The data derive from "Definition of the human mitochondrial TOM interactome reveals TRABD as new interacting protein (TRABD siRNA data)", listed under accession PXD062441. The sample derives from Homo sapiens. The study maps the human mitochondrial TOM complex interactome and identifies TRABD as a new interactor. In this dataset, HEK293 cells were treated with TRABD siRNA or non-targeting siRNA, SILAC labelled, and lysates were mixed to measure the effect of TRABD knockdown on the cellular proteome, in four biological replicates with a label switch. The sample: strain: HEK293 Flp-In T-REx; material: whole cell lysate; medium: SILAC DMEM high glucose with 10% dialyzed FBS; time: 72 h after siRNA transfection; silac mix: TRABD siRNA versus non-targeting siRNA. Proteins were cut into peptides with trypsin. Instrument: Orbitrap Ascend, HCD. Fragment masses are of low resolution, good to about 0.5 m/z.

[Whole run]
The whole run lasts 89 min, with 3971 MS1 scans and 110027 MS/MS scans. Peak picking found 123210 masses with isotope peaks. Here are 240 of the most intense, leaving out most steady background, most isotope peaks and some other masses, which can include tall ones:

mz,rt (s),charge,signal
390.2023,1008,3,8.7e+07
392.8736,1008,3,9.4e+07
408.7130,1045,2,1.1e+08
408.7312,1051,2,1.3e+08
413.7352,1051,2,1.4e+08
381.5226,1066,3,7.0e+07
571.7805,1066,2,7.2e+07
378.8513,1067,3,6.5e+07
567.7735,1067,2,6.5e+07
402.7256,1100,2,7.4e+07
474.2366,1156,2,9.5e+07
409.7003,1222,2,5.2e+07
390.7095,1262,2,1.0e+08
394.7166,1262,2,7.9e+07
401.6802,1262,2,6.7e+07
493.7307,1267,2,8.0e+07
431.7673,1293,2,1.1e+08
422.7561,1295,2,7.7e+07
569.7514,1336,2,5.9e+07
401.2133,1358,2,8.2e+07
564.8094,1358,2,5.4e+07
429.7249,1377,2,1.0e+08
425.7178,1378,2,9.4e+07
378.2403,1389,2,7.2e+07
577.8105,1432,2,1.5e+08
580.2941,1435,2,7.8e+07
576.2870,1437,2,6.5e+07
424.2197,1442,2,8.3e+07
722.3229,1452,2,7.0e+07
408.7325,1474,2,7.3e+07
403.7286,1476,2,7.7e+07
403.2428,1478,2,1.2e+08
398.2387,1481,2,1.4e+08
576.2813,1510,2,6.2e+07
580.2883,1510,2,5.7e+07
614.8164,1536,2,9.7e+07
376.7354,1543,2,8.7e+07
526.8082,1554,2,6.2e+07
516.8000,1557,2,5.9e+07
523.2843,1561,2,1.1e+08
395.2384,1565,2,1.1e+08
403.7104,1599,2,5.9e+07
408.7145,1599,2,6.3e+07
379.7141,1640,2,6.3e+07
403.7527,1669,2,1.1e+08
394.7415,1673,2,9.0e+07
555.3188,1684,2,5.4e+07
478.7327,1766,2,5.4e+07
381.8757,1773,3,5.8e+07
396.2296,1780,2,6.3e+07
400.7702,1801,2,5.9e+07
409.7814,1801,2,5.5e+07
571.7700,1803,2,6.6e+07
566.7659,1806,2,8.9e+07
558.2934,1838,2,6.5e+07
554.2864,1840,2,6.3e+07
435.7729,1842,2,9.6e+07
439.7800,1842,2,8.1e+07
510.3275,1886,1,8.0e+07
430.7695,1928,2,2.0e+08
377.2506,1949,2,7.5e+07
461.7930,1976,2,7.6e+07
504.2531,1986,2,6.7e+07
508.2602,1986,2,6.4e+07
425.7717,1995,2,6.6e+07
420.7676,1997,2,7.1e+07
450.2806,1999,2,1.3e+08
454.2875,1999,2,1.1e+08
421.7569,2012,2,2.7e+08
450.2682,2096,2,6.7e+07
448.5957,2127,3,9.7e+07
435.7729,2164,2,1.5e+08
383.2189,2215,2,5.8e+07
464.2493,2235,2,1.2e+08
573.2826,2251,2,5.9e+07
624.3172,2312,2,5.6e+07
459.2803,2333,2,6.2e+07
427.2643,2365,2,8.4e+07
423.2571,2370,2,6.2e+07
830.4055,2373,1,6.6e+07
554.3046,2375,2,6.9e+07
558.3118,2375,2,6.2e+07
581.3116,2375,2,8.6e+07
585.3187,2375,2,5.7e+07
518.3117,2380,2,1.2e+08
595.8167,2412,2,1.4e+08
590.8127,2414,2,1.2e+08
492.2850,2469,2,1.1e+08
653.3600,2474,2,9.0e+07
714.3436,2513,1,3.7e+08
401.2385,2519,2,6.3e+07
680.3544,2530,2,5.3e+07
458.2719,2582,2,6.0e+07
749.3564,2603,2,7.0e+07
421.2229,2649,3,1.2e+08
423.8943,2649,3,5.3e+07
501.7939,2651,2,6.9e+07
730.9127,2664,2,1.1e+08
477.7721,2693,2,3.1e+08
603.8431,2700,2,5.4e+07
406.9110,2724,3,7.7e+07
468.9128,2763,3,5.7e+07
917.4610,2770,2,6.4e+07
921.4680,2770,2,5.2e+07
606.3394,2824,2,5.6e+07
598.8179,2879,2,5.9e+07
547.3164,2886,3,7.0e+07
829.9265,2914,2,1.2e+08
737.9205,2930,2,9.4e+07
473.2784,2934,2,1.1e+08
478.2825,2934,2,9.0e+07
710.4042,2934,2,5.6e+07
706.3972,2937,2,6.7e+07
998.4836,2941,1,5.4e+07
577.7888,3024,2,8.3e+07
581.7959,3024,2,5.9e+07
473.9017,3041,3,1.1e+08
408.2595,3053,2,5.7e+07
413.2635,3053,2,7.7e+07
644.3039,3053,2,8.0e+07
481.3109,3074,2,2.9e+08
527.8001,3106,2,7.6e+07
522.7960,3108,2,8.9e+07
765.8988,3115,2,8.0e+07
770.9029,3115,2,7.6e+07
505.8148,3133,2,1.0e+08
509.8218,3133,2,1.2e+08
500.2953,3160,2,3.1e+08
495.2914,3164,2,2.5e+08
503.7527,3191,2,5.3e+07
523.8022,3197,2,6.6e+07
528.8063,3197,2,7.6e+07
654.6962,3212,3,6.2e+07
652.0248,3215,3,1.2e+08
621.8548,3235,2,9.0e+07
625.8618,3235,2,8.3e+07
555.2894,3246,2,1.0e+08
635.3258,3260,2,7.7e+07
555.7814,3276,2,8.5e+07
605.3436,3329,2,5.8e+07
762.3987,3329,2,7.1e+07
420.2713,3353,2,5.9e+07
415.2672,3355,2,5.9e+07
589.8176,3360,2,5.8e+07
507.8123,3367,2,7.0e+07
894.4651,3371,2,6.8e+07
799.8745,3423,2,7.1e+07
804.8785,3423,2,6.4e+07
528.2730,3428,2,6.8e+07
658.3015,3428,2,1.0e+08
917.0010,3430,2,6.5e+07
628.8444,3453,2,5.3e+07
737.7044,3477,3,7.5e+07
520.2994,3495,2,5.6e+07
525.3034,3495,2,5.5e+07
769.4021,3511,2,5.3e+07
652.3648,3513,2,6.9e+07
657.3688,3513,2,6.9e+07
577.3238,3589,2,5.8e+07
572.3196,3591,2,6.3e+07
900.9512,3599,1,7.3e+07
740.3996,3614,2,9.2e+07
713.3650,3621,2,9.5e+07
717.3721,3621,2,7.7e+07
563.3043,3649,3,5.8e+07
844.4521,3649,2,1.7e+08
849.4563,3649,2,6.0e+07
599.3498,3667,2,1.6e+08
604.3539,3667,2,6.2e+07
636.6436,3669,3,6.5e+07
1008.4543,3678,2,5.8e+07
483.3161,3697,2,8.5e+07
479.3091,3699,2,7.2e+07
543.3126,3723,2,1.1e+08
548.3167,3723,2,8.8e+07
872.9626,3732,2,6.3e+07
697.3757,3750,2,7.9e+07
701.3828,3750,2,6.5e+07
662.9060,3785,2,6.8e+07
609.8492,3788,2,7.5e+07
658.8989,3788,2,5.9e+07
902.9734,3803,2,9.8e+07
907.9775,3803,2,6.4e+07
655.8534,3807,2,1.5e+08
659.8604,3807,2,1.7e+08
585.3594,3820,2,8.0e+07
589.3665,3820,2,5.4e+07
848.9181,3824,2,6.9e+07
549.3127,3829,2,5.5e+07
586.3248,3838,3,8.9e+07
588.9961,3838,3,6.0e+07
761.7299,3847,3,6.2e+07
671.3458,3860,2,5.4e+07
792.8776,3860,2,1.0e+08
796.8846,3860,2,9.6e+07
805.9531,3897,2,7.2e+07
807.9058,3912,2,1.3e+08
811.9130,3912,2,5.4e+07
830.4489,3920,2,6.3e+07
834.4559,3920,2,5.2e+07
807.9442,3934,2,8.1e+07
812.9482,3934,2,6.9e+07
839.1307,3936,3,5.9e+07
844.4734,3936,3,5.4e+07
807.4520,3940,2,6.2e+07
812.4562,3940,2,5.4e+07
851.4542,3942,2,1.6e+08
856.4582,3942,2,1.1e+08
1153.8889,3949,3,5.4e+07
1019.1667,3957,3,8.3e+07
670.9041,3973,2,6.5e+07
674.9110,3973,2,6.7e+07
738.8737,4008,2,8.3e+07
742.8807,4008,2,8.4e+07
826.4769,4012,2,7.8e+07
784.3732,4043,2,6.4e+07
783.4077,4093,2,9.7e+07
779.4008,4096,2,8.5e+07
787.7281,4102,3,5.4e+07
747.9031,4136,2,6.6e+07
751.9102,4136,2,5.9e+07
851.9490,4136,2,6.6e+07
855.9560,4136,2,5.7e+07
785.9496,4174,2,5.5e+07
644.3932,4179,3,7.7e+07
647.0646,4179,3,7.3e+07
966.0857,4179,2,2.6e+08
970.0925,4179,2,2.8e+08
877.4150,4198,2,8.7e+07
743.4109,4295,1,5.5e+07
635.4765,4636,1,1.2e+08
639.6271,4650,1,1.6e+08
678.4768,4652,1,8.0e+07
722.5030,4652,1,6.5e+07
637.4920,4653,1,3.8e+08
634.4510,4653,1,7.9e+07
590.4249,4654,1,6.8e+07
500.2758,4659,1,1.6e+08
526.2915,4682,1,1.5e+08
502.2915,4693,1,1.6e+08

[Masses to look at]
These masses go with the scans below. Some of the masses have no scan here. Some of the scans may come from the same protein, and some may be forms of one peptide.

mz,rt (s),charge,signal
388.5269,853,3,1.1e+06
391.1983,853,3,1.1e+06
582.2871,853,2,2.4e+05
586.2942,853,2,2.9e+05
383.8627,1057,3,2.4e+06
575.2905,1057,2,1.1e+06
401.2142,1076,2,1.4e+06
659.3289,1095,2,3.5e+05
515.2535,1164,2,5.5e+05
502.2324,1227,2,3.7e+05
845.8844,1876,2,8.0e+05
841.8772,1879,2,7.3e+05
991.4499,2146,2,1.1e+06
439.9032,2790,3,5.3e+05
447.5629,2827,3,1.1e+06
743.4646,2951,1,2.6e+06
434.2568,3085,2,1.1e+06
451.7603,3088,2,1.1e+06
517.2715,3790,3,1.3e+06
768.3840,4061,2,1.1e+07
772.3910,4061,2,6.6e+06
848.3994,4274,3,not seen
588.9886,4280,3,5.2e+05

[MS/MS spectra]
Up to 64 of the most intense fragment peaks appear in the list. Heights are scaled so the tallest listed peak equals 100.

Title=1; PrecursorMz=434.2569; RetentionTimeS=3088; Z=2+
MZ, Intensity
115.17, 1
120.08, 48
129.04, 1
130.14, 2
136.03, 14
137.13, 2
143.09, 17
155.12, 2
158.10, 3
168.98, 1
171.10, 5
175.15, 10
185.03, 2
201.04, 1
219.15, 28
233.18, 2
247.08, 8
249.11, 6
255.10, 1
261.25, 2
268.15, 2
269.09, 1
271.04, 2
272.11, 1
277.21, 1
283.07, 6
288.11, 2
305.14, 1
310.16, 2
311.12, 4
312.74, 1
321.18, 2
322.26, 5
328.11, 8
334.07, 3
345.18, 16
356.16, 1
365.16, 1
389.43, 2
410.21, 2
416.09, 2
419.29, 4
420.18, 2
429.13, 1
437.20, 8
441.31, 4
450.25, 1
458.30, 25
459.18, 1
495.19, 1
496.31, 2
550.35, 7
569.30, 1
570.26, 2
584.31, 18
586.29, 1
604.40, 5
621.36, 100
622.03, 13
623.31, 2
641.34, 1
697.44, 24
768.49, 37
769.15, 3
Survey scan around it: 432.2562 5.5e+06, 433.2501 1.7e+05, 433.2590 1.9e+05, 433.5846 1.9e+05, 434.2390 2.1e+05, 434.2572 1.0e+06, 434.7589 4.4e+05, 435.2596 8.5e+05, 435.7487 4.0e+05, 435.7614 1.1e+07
Shortlist:
* VFYIGLR 0.99
Source protein: PITH domain-containing protein 1 (PITHD1, Q9GZP4)
Assignments: 175.15 = y1 | 345.18 = y3 | 458.30 = y4 | 621.36 = y5 | 311.12 = y5++ | 768.49 = y6 | 247.08 = b2 | 410.21 = b3 | 158.10 = y1-NH3 | 328.11 = y3-NH3 | 441.31 = y4-NH3 | 604.40 = y5-NH3 | 219.15 = a2 | 120.08 = immonium F | 136.03 = immonium Y | 459.18 = y4 isotope

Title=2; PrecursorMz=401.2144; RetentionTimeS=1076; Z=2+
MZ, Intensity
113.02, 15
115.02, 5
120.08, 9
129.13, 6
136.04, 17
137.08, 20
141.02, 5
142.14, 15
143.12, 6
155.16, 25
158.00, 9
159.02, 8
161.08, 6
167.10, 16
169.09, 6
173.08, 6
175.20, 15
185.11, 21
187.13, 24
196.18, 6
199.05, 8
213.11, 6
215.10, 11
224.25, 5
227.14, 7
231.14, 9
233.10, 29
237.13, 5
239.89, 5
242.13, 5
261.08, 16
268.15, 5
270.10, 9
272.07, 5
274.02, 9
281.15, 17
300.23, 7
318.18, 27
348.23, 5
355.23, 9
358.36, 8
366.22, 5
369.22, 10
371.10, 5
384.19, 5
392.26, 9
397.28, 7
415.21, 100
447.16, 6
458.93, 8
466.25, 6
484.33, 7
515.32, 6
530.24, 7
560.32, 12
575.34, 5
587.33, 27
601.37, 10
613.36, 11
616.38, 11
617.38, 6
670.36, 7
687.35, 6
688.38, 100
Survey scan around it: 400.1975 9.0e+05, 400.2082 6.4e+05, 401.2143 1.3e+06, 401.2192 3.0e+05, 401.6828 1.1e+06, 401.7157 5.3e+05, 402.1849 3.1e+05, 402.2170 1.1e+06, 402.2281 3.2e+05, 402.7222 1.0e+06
Shortlist:
* ITGDPYK(+8.01) 0.99
Source protein: Far upstream element-binding protein 1 (FUBP1, Q96AE4)
Assignments: 155.16 = y1 | 318.18 = y2 | 415.21 = y3 | 530.24 = y4 | 587.33 = y5 | 688.38 = y6 | 215.10 = b2 | 272.07 = b3 | 484.33 = b5 | 137.08 = y1-H2O | 300.23 = y2-H2O | 397.28 = y3-H2O | 670.36 = y6-H2O | 369.22 = b4-H2O | 466.25 = b5-H2O | 187.13 = a2 | 392.26 = p-H2O++ | 136.04 = immonium Y

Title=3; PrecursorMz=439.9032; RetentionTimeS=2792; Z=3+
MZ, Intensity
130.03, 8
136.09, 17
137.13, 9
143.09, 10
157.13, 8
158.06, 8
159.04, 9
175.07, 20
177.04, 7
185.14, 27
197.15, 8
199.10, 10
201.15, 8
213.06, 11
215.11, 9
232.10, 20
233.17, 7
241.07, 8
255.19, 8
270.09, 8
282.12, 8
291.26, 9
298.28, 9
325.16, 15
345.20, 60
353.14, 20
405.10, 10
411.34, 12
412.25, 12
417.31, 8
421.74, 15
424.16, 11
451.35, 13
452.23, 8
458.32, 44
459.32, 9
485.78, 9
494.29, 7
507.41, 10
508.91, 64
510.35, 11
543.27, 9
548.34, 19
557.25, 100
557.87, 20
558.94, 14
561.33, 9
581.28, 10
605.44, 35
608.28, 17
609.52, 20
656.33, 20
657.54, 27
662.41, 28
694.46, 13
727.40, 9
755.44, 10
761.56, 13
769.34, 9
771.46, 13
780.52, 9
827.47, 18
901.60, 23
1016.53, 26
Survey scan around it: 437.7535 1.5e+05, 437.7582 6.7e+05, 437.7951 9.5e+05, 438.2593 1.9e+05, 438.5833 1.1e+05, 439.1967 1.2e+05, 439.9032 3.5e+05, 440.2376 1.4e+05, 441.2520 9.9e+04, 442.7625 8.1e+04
Shortlist:
* VPDGM(+57.02)VGFIIGR 0.30
* (+57.02)-VPDGMVGFIIGR 0.30
* VPD(+57.02)GMVGFIIGR 0.15
Source protein: Far upstream element-binding protein 1 (FUBP1, Q96AE4), if the peptide is right
Assignments under the best match: 175.07 = y1 | 232.10 = y2 | 345.20 = y3 | 458.32 = y4 | 605.44 = y5 | 662.41 = y6 | 761.56 = y7 | 561.33 = y10++ | 197.15 = b2 | 557.25 = b5 | 656.33 = b6 | 157.13 = y1-H2O | 215.11 = y2-NH3 | 421.74 = b8-H2O++ | 459.32 = y4 isotope

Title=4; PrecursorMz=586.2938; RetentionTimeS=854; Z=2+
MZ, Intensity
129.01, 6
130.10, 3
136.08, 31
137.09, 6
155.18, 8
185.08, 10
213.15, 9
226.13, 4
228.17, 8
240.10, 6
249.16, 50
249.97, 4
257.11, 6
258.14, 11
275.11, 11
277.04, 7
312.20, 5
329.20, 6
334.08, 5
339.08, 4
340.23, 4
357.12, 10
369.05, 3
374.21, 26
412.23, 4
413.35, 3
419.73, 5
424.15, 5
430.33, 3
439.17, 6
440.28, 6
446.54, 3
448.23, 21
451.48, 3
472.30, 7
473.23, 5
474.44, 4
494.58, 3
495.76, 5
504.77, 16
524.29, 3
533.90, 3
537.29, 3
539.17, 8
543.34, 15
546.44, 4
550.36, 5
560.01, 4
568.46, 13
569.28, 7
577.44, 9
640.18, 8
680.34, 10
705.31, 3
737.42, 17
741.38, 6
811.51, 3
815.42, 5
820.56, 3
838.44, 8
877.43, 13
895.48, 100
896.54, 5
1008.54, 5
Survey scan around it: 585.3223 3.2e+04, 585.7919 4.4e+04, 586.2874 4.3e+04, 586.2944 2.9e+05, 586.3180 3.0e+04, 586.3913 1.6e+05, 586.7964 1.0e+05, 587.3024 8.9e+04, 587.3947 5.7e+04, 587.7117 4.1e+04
Shortlist:
* YIGTGHADTTK(+8.01) 0.99
Source protein: Splicing factor 3B subunit 5 (SF3B5, Q9BWJ5)
Assignments: 155.18 = y1 | 357.12 = y3 | 472.30 = y4 | 543.34 = y5 | 680.34 = y6 | 737.42 = y7 | 838.44 = y8 | 419.73 = y8++ | 895.48 = y9 | 448.23 = y9++ | 1008.54 = y10 | 504.77 = y10++ | 815.42 = b8 | 340.23 = y3-NH3 | 877.43 = y9-H2O | 249.16 = a2 | 577.44 = p-H2O++ | 896.54 = y9 isotope

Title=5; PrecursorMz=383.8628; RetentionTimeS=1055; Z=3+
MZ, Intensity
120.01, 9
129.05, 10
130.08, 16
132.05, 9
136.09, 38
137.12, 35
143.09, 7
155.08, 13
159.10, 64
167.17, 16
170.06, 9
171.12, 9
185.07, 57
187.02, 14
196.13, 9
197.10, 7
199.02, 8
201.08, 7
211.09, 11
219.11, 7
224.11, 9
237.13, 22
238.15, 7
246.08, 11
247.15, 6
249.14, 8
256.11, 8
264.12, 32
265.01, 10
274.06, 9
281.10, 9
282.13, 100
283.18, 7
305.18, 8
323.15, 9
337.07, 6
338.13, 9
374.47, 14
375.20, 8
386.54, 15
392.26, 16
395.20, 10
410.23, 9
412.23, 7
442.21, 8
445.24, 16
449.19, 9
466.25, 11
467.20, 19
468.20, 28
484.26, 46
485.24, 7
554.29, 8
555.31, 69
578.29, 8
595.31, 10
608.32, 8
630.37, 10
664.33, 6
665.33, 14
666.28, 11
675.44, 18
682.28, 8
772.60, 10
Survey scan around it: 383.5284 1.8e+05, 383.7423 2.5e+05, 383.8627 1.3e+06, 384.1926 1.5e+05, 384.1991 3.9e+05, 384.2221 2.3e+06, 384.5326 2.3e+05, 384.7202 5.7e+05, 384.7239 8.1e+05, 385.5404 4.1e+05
Shortlist:
* K(+8.01)GESGQSWPR(+10.01) 0.99
Source protein: Prostaglandin E synthase 3 (PTGES3, Q15185)
Assignments: 185.07 = y1 | 282.13 = y2 | 468.20 = y3 | 555.31 = y4 | 323.15 = b3 | 410.23 = b4 | 467.20 = b5 | 595.31 = b6 | 682.28 = b7 | 264.12 = y2-H2O | 305.18 = b3-H2O | 449.19 = b5-H2O | 664.33 = b7-H2O | 159.10 = immonium W

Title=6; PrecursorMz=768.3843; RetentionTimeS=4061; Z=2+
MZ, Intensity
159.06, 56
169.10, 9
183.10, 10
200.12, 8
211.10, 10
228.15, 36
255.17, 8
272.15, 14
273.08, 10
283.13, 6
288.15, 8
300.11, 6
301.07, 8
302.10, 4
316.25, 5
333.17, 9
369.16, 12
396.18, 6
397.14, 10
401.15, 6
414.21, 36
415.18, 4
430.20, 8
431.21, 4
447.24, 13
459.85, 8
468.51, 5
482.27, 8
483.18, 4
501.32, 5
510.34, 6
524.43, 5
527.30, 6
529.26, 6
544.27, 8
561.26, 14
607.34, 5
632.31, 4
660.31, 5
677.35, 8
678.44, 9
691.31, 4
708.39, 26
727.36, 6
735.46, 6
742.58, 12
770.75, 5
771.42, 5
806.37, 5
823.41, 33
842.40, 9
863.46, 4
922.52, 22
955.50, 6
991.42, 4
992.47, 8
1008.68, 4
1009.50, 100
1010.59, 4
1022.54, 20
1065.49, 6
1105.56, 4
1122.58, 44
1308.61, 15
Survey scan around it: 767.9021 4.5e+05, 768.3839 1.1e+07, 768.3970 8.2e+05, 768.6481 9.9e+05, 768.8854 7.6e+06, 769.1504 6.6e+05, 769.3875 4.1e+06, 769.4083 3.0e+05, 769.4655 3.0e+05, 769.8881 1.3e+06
Shortlist:
* LNWLSVDFNNWK 0.99
Source protein: Prostaglandin E synthase 3 (PTGES3, Q15185)
Assignments: 333.17 = y2 | 447.24 = y3 | 561.26 = y4 | 708.39 = y5 | 823.41 = y6 | 922.52 = y7 | 1009.50 = y8 | 1122.58 = y9 | 1308.61 = y10 | 228.15 = b2 | 414.21 = b3 | 527.30 = b4 | 316.25 = y2-NH3 | 430.20 = y3-NH3 | 544.27 = y4-NH3 | 691.31 = y5-NH3 | 806.37 = y6-NH3 | 991.42 = y8-H2O | 992.47 = y8-NH3 | 1105.56 = y9-NH3 | 211.10 = b2-NH3 | 396.18 = b3-H2O | 397.14 = b3-NH3 | 510.34 = b4-NH3 | 200.12 = a2 | 159.06 = immonium W | 415.18 = b3 isotope | 1010.59 = y8 isotope

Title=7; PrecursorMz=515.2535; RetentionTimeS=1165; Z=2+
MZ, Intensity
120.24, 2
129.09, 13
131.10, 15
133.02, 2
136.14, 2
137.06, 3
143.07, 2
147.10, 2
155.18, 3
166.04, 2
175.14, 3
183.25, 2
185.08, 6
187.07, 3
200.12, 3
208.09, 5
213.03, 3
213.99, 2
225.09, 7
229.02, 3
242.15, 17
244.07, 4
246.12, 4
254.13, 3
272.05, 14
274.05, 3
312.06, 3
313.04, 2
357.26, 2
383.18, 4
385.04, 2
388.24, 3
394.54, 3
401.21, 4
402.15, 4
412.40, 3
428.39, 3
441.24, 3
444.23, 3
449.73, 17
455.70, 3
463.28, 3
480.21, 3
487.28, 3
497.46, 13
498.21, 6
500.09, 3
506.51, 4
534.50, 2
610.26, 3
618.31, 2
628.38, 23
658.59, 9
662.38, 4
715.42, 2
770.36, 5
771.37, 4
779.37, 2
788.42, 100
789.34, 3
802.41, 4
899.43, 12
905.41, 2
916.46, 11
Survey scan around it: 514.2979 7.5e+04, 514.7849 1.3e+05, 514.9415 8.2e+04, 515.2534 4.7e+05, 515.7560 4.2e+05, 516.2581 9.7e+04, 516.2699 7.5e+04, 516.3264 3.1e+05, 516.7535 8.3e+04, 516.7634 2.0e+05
Shortlist:
* LQC(+57.02)LNESR(+10.01) 0.99
Source protein: PITH domain-containing protein 1 (PITHD1, Q9GZP4)
Assignments: 185.08 = y1 | 272.05 = y2 | 401.21 = y3 | 628.38 = y5 | 788.42 = y6 | 916.46 = y7 | 242.15 = b2 | 402.15 = b3 | 254.13 = y2-H2O | 383.18 = y3-H2O | 610.26 = y5-H2O | 770.36 = y6-H2O | 899.43 = y7-NH3 | 449.73 = y7-H2O++ | 225.09 = b2-NH3 | 487.28 = a4 | 789.34 = y6 isotope

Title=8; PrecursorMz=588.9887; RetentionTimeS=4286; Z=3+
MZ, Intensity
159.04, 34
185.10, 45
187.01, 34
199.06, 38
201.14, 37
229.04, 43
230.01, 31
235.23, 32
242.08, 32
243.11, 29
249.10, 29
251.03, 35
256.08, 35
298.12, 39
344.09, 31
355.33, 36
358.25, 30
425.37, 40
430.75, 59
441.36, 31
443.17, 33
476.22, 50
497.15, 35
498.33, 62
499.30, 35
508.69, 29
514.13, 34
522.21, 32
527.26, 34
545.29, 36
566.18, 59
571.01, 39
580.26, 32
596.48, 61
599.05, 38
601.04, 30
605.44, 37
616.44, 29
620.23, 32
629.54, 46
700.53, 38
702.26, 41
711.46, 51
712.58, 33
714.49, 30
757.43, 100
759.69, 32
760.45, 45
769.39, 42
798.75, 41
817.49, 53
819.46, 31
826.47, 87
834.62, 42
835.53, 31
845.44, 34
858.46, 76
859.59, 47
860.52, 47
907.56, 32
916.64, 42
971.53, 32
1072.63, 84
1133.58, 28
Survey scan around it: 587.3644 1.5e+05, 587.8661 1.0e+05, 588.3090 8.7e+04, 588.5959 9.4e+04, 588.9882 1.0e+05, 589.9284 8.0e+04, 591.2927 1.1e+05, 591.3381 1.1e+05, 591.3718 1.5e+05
Shortlist:
* IDDVLHTLTGAMSLLR(+10.01) 0.99
Source protein: Afadin (AFDN, P55196)
Assignments: 185.10 = y1 | 298.12 = y2 | 498.33 = y4 | 700.53 = y6 | 757.43 = y7 | 858.46 = y8 | 971.53 = y9 | 1072.63 = y10 | 605.44 = y11++ | 711.46 = y13++ | 769.39 = y14++ | 826.47 = y15++ | 229.04 = b2 | 344.09 = b3 | 443.17 = b4 | 907.56 = b8 | 201.14 = a2 | 859.59 = y8 isotope

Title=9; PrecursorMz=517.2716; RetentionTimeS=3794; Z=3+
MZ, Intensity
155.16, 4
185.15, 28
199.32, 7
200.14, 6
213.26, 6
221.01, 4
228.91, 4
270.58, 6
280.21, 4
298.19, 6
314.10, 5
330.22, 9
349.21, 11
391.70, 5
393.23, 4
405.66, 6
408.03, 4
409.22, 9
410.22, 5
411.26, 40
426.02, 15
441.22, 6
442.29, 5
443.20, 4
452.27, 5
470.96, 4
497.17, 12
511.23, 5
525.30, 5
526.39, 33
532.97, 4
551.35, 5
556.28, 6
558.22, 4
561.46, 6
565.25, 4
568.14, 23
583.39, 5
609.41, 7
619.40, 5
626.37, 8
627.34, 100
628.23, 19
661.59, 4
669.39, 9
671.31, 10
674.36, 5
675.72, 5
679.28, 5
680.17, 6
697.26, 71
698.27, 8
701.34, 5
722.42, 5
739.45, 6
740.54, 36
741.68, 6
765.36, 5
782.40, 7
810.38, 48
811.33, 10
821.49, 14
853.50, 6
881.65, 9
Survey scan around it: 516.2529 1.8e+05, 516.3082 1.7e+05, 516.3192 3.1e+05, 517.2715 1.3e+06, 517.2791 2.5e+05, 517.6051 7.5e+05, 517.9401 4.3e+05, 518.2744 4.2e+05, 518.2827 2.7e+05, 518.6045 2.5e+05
Shortlist:
* C(+57.02)QHAAEIITDLLR(+10.01) 0.99
Source protein: Far upstream element-binding protein 1 (FUBP1, Q96AE4)
Assignments: 185.15 = y1 | 298.19 = y2 | 411.26 = y3 | 526.39 = y4 | 627.34 = y5 | 740.54 = y6 | 853.50 = y7 | 426.02 = b3 | 497.17 = b4 | 568.14 = b5 | 697.26 = b6 | 349.21 = b6++ | 810.38 = b7 | 405.66 = b7++ | 280.21 = y2-H2O | 393.23 = y3-H2O | 679.28 = b6-H2O | 628.23 = y5 isotope | 698.27 = b6 isotope | 741.68 = y6 isotope | 811.33 = b7 isotope

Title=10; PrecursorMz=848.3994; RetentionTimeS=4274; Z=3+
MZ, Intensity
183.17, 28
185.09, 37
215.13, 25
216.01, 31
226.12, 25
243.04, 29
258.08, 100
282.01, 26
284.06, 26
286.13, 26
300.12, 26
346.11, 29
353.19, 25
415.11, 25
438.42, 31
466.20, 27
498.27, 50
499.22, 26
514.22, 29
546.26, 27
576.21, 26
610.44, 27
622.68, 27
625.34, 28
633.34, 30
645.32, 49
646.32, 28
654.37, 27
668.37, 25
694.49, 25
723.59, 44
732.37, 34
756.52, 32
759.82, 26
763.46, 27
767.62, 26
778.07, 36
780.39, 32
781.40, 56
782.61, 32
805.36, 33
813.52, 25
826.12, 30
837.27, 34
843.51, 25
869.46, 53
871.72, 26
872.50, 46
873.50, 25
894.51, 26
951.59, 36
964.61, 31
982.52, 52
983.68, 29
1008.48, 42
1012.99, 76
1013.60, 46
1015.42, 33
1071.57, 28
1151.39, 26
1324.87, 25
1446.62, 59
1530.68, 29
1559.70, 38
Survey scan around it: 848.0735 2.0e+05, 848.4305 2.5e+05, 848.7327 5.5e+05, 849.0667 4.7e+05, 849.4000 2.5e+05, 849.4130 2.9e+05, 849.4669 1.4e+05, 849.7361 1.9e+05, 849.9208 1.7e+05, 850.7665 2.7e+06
Shortlist:
* NEC(+57.02)DPALALLSDYVLHNSNTMR(+10.01) 0.98
Source protein: 26S proteasome non-ATPase regulatory subunit 2 (PSMD2, Q13200)
Assignments: 185.09 = y1 | 732.37 = y6 | 869.46 = y7 | 982.52 = y8 | 1446.62 = y12 | 723.59 = y12++ | 1559.70 = y13 | 780.39 = y13++ | 837.27 = y14++ | 872.50 = y15++ | 964.61 = y17++ | 1012.99 = y18++ | 767.62 = y20+++ | 781.40 = b14++ | 514.22 = y4-NH3 | 226.12 = b2-H2O | 216.01 = a2 | 983.68 = y8 isotope

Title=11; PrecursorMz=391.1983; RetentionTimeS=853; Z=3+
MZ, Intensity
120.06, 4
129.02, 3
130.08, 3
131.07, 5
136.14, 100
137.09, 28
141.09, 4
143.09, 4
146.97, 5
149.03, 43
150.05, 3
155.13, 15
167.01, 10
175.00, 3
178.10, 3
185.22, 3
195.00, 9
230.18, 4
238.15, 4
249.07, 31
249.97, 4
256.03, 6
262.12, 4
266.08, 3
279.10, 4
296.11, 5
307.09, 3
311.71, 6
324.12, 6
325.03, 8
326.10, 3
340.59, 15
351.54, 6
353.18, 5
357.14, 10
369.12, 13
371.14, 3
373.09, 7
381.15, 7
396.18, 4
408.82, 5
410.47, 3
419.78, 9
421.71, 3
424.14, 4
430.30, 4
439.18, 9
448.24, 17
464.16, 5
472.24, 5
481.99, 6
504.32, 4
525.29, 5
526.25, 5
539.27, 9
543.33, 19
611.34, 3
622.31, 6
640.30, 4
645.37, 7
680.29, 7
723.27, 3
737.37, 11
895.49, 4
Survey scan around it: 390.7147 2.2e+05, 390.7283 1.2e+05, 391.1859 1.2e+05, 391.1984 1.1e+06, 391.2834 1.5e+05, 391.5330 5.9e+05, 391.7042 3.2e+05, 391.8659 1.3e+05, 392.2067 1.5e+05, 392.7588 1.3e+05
The same neutral mass as scan 4, in a different charge state and at about the same time. The peaks in common include scan 4's y3, y4, y5, y6, y7, y8++, y9 and y9++.
Shortlist:
* YIGTGHADTTK(+8.01) 0.99
Source protein: Splicing factor 3B subunit 5 (SF3B5, Q9BWJ5)
Assignments: 155.13 = y1 | 357.14 = y3 | 472.24 = y4 | 543.33 = y5 | 680.29 = y6 | 340.59 = y6++ | 737.37 = y7 | 369.12 = y7++ | 419.78 = y8++ | 895.49 = y9 | 448.24 = y9++ | 525.29 = y5-H2O | 439.18 = y9-H2O++ | 249.07 = a2 | 136.14 = immonium Y

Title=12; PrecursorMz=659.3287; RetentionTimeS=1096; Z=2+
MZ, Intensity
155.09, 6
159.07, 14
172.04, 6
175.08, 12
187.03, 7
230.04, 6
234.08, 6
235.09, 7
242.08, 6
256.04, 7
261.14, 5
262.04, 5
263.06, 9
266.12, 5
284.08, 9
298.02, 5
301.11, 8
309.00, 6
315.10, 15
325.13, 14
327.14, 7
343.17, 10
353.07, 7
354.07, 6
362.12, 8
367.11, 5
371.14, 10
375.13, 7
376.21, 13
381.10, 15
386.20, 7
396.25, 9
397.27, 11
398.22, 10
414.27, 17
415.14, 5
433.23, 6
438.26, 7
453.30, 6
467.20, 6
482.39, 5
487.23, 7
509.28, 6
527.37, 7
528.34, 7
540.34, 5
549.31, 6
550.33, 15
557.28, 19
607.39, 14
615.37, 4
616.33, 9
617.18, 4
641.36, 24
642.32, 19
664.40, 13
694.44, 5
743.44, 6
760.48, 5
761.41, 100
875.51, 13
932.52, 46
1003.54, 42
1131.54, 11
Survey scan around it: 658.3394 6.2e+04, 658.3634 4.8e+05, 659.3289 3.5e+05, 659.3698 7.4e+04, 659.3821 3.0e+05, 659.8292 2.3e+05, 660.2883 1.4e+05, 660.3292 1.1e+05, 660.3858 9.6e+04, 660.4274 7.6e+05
Shortlist:
* SVQAGNPGGPGPGGR(+10.01) 0.99
Source protein: Far upstream element-binding protein 1 (FUBP1, Q96AE4)
Assignments: 242.08 = y2 | 396.25 = y4 | 453.30 = y5 | 550.33 = y6 | 607.39 = y7 | 664.40 = y8 | 761.41 = y9 | 381.10 = y9++ | 875.51 = y10 | 438.26 = y10++ | 932.52 = y11 | 1003.54 = y12 | 1131.54 = y13 | 187.03 = b2 | 315.10 = b3 | 386.20 = b4 | 557.28 = b6 | 743.44 = y9-H2O | 540.34 = b6-NH3 | 694.44 = b8-NH3 | 159.07 = a2

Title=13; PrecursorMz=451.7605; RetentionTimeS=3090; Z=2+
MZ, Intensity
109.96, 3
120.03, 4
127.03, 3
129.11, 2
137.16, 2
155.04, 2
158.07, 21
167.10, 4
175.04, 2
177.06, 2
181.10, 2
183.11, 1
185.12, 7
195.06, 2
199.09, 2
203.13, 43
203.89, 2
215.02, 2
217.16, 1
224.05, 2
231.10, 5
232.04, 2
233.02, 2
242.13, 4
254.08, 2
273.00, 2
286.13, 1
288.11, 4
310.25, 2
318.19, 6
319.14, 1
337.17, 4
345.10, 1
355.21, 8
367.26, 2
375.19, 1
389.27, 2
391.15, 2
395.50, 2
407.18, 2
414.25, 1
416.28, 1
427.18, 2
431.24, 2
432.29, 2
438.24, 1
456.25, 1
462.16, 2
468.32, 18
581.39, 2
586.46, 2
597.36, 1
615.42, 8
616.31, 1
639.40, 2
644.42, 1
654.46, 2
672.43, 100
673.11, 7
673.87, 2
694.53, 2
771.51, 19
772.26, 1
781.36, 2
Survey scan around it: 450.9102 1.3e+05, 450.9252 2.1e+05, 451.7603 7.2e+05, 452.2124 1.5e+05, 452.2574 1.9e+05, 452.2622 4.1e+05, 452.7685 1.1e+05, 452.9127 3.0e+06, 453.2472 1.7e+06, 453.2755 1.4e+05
Shortlist:
* MVGFIIGR(+10.01) 0.99
Source protein: Far upstream element-binding protein 1 (FUBP1, Q96AE4) (or a close relative)
Assignments: 185.12 = y1 | 242.13 = y2 | 355.21 = y3 | 468.32 = y4 | 615.42 = y5 | 672.43 = y6 | 771.51 = y7 | 231.10 = b2 | 288.11 = b3 | 167.10 = y1-H2O | 337.17 = y3-H2O | 654.46 = y6-H2O | 203.13 = a2 | 407.18 = a4 | 120.03 = immonium F | 616.31 = y5 isotope

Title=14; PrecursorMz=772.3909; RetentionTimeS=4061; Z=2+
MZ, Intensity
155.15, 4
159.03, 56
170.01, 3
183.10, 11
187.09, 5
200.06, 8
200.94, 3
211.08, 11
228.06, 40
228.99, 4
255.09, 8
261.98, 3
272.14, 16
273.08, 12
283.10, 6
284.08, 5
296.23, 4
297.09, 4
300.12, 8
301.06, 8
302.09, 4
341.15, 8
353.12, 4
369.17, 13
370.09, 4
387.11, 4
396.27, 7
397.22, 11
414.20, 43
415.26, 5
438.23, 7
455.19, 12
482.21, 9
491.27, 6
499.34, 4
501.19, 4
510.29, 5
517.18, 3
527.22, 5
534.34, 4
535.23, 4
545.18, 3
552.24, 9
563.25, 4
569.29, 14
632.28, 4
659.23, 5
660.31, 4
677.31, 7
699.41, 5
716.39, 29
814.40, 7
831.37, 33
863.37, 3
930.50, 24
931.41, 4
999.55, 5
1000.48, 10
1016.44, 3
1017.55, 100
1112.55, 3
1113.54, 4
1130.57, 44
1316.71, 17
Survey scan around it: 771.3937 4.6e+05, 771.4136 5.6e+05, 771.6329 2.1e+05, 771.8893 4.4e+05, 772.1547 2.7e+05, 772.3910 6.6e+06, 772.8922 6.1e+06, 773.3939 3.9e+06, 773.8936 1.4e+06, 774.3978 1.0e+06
Relative to scan 6, this peptide measures about 8.01 Da heavier. The peaks in common include that scan's b2, b3 and b4. Moved by the same mass: that scan's y2 to 341.15, y3 to 455.19, y4 to 569.29, y5 to 716.39, y6 to 831.37.
Shortlist:
* LNWLSVDFNNWK(+8.01) 0.99
Source protein: Prostaglandin E synthase 3 (PTGES3, Q15185)
Assignments: 155.15 = y1 | 341.15 = y2 | 455.19 = y3 | 569.29 = y4 | 716.39 = y5 | 831.37 = y6 | 930.50 = y7 | 1017.55 = y8 | 1130.57 = y9 | 1316.71 = y10 | 228.06 = b2 | 414.20 = b3 | 527.22 = b4 | 438.23 = y3-NH3 | 552.24 = y4-NH3 | 699.41 = y5-NH3 | 814.40 = y6-NH3 | 999.55 = y8-H2O | 1000.48 = y8-NH3 | 1112.55 = y9-H2O | 1113.54 = y9-NH3 | 211.08 = b2-NH3 | 396.27 = b3-H2O | 397.22 = b3-NH3 | 510.29 = b4-NH3 | 200.06 = a2 | 499.34 = a4 | 159.03 = immonium W | 415.26 = b3 isotope | 931.41 = y7 isotope

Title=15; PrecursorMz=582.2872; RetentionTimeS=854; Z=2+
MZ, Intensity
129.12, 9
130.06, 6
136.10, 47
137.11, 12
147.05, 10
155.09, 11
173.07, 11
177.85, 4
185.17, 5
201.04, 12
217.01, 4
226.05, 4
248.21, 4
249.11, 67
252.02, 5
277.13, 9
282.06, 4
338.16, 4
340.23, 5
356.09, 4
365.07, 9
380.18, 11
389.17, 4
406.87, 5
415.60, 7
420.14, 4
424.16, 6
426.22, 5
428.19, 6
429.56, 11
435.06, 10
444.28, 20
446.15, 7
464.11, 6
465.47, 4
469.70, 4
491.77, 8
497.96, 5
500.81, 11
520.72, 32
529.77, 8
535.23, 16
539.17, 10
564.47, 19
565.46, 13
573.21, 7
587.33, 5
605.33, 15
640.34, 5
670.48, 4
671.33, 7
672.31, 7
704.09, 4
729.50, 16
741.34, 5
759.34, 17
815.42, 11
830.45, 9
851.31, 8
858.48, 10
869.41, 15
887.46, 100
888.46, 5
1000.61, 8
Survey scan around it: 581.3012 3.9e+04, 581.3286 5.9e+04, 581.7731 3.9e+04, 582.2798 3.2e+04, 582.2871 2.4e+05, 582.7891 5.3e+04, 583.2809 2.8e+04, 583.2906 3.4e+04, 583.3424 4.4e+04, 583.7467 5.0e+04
Relative to scan 4, the neutral mass is about 8.01 Da lighter. Recurring here: scan 4's b8. Moved by the same mass: that scan's y1 to 147.05, y5 to 535.23, y7 to 729.50, y8 to 830.45, y9 to 887.46.
Shortlist:
* YIGTGHADTTK 0.99
Source protein: Splicing factor 3B subunit 5 (SF3B5, Q9BWJ5)
Assignments: 147.05 = y1 | 248.21 = y2 | 535.23 = y5 | 729.50 = y7 | 365.07 = y7++ | 830.45 = y8 | 887.46 = y9 | 444.28 = y9++ | 1000.61 = y10 | 500.81 = y10++ | 277.13 = b2 | 435.06 = b4 | 815.42 = b8 | 129.12 = y1-H2O | 446.15 = y4-H2O | 869.41 = y9-H2O | 249.11 = a2

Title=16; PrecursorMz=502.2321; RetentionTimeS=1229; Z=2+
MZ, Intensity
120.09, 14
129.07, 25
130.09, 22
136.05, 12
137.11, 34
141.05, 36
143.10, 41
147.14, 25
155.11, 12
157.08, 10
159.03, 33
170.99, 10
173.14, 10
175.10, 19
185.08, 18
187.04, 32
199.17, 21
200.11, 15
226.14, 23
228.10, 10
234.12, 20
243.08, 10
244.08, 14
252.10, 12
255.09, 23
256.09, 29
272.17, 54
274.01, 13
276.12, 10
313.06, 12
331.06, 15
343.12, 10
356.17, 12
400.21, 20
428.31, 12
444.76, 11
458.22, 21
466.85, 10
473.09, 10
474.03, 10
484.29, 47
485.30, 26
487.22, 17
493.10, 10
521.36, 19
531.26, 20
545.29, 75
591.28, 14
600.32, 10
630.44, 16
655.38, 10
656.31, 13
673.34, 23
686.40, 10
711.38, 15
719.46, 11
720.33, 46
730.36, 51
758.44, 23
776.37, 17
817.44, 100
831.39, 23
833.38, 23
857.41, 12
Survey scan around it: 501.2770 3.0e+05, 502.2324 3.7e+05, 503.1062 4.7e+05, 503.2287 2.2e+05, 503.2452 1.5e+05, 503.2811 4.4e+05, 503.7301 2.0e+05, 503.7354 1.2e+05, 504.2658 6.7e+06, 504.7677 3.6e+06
Shortlist:
* GESGQSWPR 0.99
Source protein: Prostaglandin E synthase 3 (PTGES3, Q15185)
Assignments: 175.10 = y1 | 272.17 = y2 | 458.22 = y3 | 545.29 = y4 | 673.34 = y5 | 730.36 = y6 | 817.44 = y7 | 187.04 = b2 | 274.01 = b3 | 331.06 = b4 | 157.08 = y1-H2O | 655.38 = y5-H2O | 656.31 = y5-NH3 | 256.09 = b3-H2O | 313.06 = b4-H2O

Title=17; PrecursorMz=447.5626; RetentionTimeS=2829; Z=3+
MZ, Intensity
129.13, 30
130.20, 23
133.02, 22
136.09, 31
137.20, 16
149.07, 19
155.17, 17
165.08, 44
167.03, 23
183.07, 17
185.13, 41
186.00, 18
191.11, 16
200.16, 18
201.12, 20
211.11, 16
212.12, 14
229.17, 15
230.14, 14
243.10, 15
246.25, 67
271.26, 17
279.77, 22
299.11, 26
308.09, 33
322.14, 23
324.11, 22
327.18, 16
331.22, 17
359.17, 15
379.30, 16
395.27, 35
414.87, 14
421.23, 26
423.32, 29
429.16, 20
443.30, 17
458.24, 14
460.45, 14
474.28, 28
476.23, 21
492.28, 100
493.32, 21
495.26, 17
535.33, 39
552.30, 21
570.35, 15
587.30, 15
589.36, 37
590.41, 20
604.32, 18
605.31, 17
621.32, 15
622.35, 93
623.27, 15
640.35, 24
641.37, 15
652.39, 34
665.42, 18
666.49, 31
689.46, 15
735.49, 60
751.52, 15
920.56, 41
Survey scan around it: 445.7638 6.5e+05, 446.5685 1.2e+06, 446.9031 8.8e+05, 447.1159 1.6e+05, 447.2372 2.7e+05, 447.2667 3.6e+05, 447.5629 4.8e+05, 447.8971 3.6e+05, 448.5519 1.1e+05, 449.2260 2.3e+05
Shortlist:
* FC(+57.02)LGQLSNVHR(+10.01) 0.99
Source protein: Mothers against decapentaplegic homolog 4 (SMAD4, Q13485)
Assignments: 185.13 = y1 | 322.14 = y2 | 535.33 = y4 | 622.35 = y5 | 735.49 = y6 | 246.25 = y6+++ | 920.56 = y8 | 308.09 = b2 | 211.11 = y3++ or b3++ | 421.23 = y3 or b3 | 623.27 = y5 isotope

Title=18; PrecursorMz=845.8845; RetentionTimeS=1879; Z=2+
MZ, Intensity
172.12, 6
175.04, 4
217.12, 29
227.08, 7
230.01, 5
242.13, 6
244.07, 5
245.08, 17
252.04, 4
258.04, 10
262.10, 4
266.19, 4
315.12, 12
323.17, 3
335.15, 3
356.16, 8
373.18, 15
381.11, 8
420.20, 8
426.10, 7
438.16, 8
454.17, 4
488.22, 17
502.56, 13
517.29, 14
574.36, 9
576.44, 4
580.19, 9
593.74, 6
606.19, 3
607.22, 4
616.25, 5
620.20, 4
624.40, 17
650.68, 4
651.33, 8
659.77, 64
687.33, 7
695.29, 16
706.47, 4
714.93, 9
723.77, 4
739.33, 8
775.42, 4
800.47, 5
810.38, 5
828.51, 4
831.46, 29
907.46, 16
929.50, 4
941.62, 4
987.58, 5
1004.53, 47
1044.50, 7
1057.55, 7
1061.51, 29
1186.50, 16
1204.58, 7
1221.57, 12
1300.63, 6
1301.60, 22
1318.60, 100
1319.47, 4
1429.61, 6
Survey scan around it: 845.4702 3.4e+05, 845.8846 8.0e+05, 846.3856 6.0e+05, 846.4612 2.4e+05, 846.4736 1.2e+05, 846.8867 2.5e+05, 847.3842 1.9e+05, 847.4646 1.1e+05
Shortlist:
* MLQPC(+57.02)GPPADK(+8.01)PEEN 0.99
Source protein: Splicing factor 3B subunit 5 (SF3B5, Q9BWJ5)
Assignments: 262.10 = y2 | 488.22 = y4 | 624.40 = y5 | 739.33 = y6 | 810.38 = y7 | 907.46 = y8 | 454.17 = y8++ | 1004.53 = y9 | 1061.51 = y10 | 1221.57 = y11 | 1318.60 = y12 | 659.77 = y12++ | 723.77 = y13++ | 373.18 = b3 | 687.33 = b6 | 244.07 = y2-H2O | 607.22 = y5-NH3 | 1044.50 = y10-NH3 | 1204.58 = y11-NH3 | 1301.60 = y12-NH3 | 714.93 = y13-H2O++ | 227.08 = b2-H2O | 356.16 = b3-NH3 | 1186.50 = b11-NH3 | 217.12 = a2 | 245.08 = b2 or y2-NH3 | 1319.47 = y12 isotope

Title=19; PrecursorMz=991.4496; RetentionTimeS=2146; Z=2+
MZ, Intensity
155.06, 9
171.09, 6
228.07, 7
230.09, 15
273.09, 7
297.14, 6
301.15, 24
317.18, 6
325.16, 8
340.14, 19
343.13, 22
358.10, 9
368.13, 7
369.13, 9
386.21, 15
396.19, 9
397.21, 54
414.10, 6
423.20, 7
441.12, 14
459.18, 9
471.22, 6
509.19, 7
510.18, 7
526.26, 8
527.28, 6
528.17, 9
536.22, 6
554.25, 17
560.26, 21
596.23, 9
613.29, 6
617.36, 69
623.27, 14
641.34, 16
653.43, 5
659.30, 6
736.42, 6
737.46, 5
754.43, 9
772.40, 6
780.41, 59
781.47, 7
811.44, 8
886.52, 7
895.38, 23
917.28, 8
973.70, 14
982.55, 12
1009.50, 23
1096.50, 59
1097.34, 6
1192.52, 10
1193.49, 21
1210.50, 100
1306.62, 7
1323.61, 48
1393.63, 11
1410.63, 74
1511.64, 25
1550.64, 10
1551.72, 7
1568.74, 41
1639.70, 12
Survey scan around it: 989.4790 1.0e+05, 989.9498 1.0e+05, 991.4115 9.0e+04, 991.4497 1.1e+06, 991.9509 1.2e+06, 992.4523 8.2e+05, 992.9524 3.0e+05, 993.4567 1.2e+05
Shortlist:
* IGGDAGTSLNSNDYGYGGQK(+8.01) 0.99
Source protein: Far upstream element-binding protein 1 (FUBP1, Q96AE4)
Assignments: 155.06 = y1 | 340.14 = y3 | 397.21 = y4 | 560.26 = y5 | 617.36 = y6 | 780.41 = y7 | 895.38 = y8 | 1009.50 = y9 | 1096.50 = y10 | 1210.50 = y11 | 1323.61 = y12 | 1410.63 = y13 | 1511.64 = y14 | 1568.74 = y15 | 1639.70 = y16 | 171.09 = b2 | 228.07 = b3 | 343.13 = b4 | 414.10 = b5 | 471.22 = b6 | 659.30 = b8 | 772.40 = b9 | 886.52 = b10 | 1192.52 = y11-H2O | 1193.49 = y11-NH3 | 1306.62 = y12-NH3 | 653.43 = y12-H2O++ | 1393.63 = y13-NH3 | 1550.64 = y15-H2O | 811.44 = y16-H2O++ | 325.16 = b4-H2O | 396.19 = b5-H2O | 554.25 = b7-H2O | 641.34 = b8-H2O | 754.43 = b9-H2O | 386.21 = a5 | 982.55 = p-H2O++ | 781.47 = y7 isotope | 1097.34 = y10 isotope

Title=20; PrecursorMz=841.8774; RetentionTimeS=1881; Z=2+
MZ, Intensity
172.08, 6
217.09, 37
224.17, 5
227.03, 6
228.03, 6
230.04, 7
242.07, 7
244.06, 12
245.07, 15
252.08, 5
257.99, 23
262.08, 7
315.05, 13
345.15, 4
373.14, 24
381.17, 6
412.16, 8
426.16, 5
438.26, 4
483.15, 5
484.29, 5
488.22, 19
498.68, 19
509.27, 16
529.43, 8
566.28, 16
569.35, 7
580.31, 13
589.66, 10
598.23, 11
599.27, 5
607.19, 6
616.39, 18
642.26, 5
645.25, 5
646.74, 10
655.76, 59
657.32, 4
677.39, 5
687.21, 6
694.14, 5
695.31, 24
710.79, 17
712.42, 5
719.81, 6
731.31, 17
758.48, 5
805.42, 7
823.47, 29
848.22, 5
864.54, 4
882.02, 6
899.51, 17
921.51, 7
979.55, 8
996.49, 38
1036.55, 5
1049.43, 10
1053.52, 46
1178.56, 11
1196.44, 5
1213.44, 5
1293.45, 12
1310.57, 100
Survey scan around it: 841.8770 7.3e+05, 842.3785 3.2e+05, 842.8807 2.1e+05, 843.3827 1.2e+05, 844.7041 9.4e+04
Relative to scan 18, this peptide measures about 8.01 Da lighter. Shared peaks include that scan's b6, y2 and y4. Moved by the same mass: that scan's y5 to 616.39, y6 to 731.31, y8 to 899.51, y9 to 996.49, y10 to 1053.52.
Shortlist:
* MLQPC(+57.02)GPPADKPEEN 0.99
Source protein: Splicing factor 3B subunit 5 (SF3B5, Q9BWJ5)
Assignments: 262.08 = y2 | 488.22 = y4 | 616.39 = y5 | 731.31 = y6 | 899.51 = y8 | 996.49 = y9 | 498.68 = y9++ | 1053.52 = y10 | 1213.44 = y11 | 607.19 = y11++ | 1310.57 = y12 | 655.76 = y12++ | 719.81 = y13++ | 687.21 = b6 | 244.06 = y2-H2O | 1036.55 = y10-NH3 | 1196.44 = y11-NH3 | 710.79 = y13-H2O++ | 227.03 = b2-H2O | 1049.43 = b10-H2O | 1178.56 = b11-NH3 | 217.09 = a2 | 345.15 = a3 | 245.07 = b2 or y2-NH3 | 373.14 = b3 or y3-H2O | 646.74 = b12++ or y12-H2O++

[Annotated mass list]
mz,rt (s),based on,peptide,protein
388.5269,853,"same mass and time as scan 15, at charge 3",YIGTGHADTTK,SF3B5
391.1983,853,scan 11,YIGTGHADTTK(+8.01),SF3B5
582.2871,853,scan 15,YIGTGHADTTK,SF3B5
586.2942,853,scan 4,YIGTGHADTTK(+8.01),SF3B5
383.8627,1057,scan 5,K(+8.01)GESGQSWPR(+10.01),PTGES3
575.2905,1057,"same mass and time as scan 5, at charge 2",K(+8.01)GESGQSWPR(+10.01),PTGES3
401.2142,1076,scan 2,ITGDPYK(+8.01),FUBP1
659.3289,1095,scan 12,SVQAGNPGGPGPGGR(+10.01),FUBP1
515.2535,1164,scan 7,LQC(+57.02)LNESR(+10.01),PITHD1
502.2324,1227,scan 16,GESGQSWPR,PTGES3
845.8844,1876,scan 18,MLQPC(+57.02)GPPADK(+8.01)PEEN,SF3B5
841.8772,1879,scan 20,MLQPC(+57.02)GPPADKPEEN,SF3B5
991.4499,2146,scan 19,IGGDAGTSLNSNDYGYGGQK(+8.01),FUBP1
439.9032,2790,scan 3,VPDGM(+57.02)VGFIIGR (only a guess),"FUBP1, if the peptide is right"
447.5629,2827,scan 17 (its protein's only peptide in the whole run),FC(+57.02)LGQLSNVHR(+10.01),SMAD4 (rests on one peptide)
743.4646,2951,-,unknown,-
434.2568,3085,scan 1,VFYIGLR,PITHD1
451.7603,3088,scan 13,MVGFIIGR(+10.01),FUBP1 (or a close relative)
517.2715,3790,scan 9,C(+57.02)QHAAEIITDLLR(+10.01),FUBP1
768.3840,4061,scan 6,LNWLSVDFNNWK,PTGES3
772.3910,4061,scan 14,LNWLSVDFNNWK(+8.01),PTGES3
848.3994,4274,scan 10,NEC(+57.02)DPALALLSDYVLHNSNTMR(+10.01),PSMD2
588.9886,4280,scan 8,IDDVLHTLTGAMSLLR(+10.01),AFDN

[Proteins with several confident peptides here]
- Scans 1 and 7: 2 peptides of PITH domain-containing protein 1 (PITHD1, Q9GZP4). These scans cover residues 40-47 and 167-173 of its 211 residues.
- Scans 2, 9, 12, 13 and 19: 5 peptides of Far upstream element-binding protein 1 (FUBP1, Q96AE4). These scans cover residues 45-64, 111-118, 237-243 and 332-359 of its 644 residues. 1 of the peptides could also come from a close relative. Scan 3 may belong here too.
- Scans 4, 11, 15, 18 and 20: 2 peptides of Splicing factor 3B subunit 5 (SF3B5, Q9BWJ5). These scans cover residues 18-28 and 72-86 of its 86 residues.
- Scans 5, 6, 14 and 16: 3 peptides of Prostaglandin E synthase 3 (PTGES3, Q15185). These scans cover residues 79-88 and 96-107 of its 160 residues.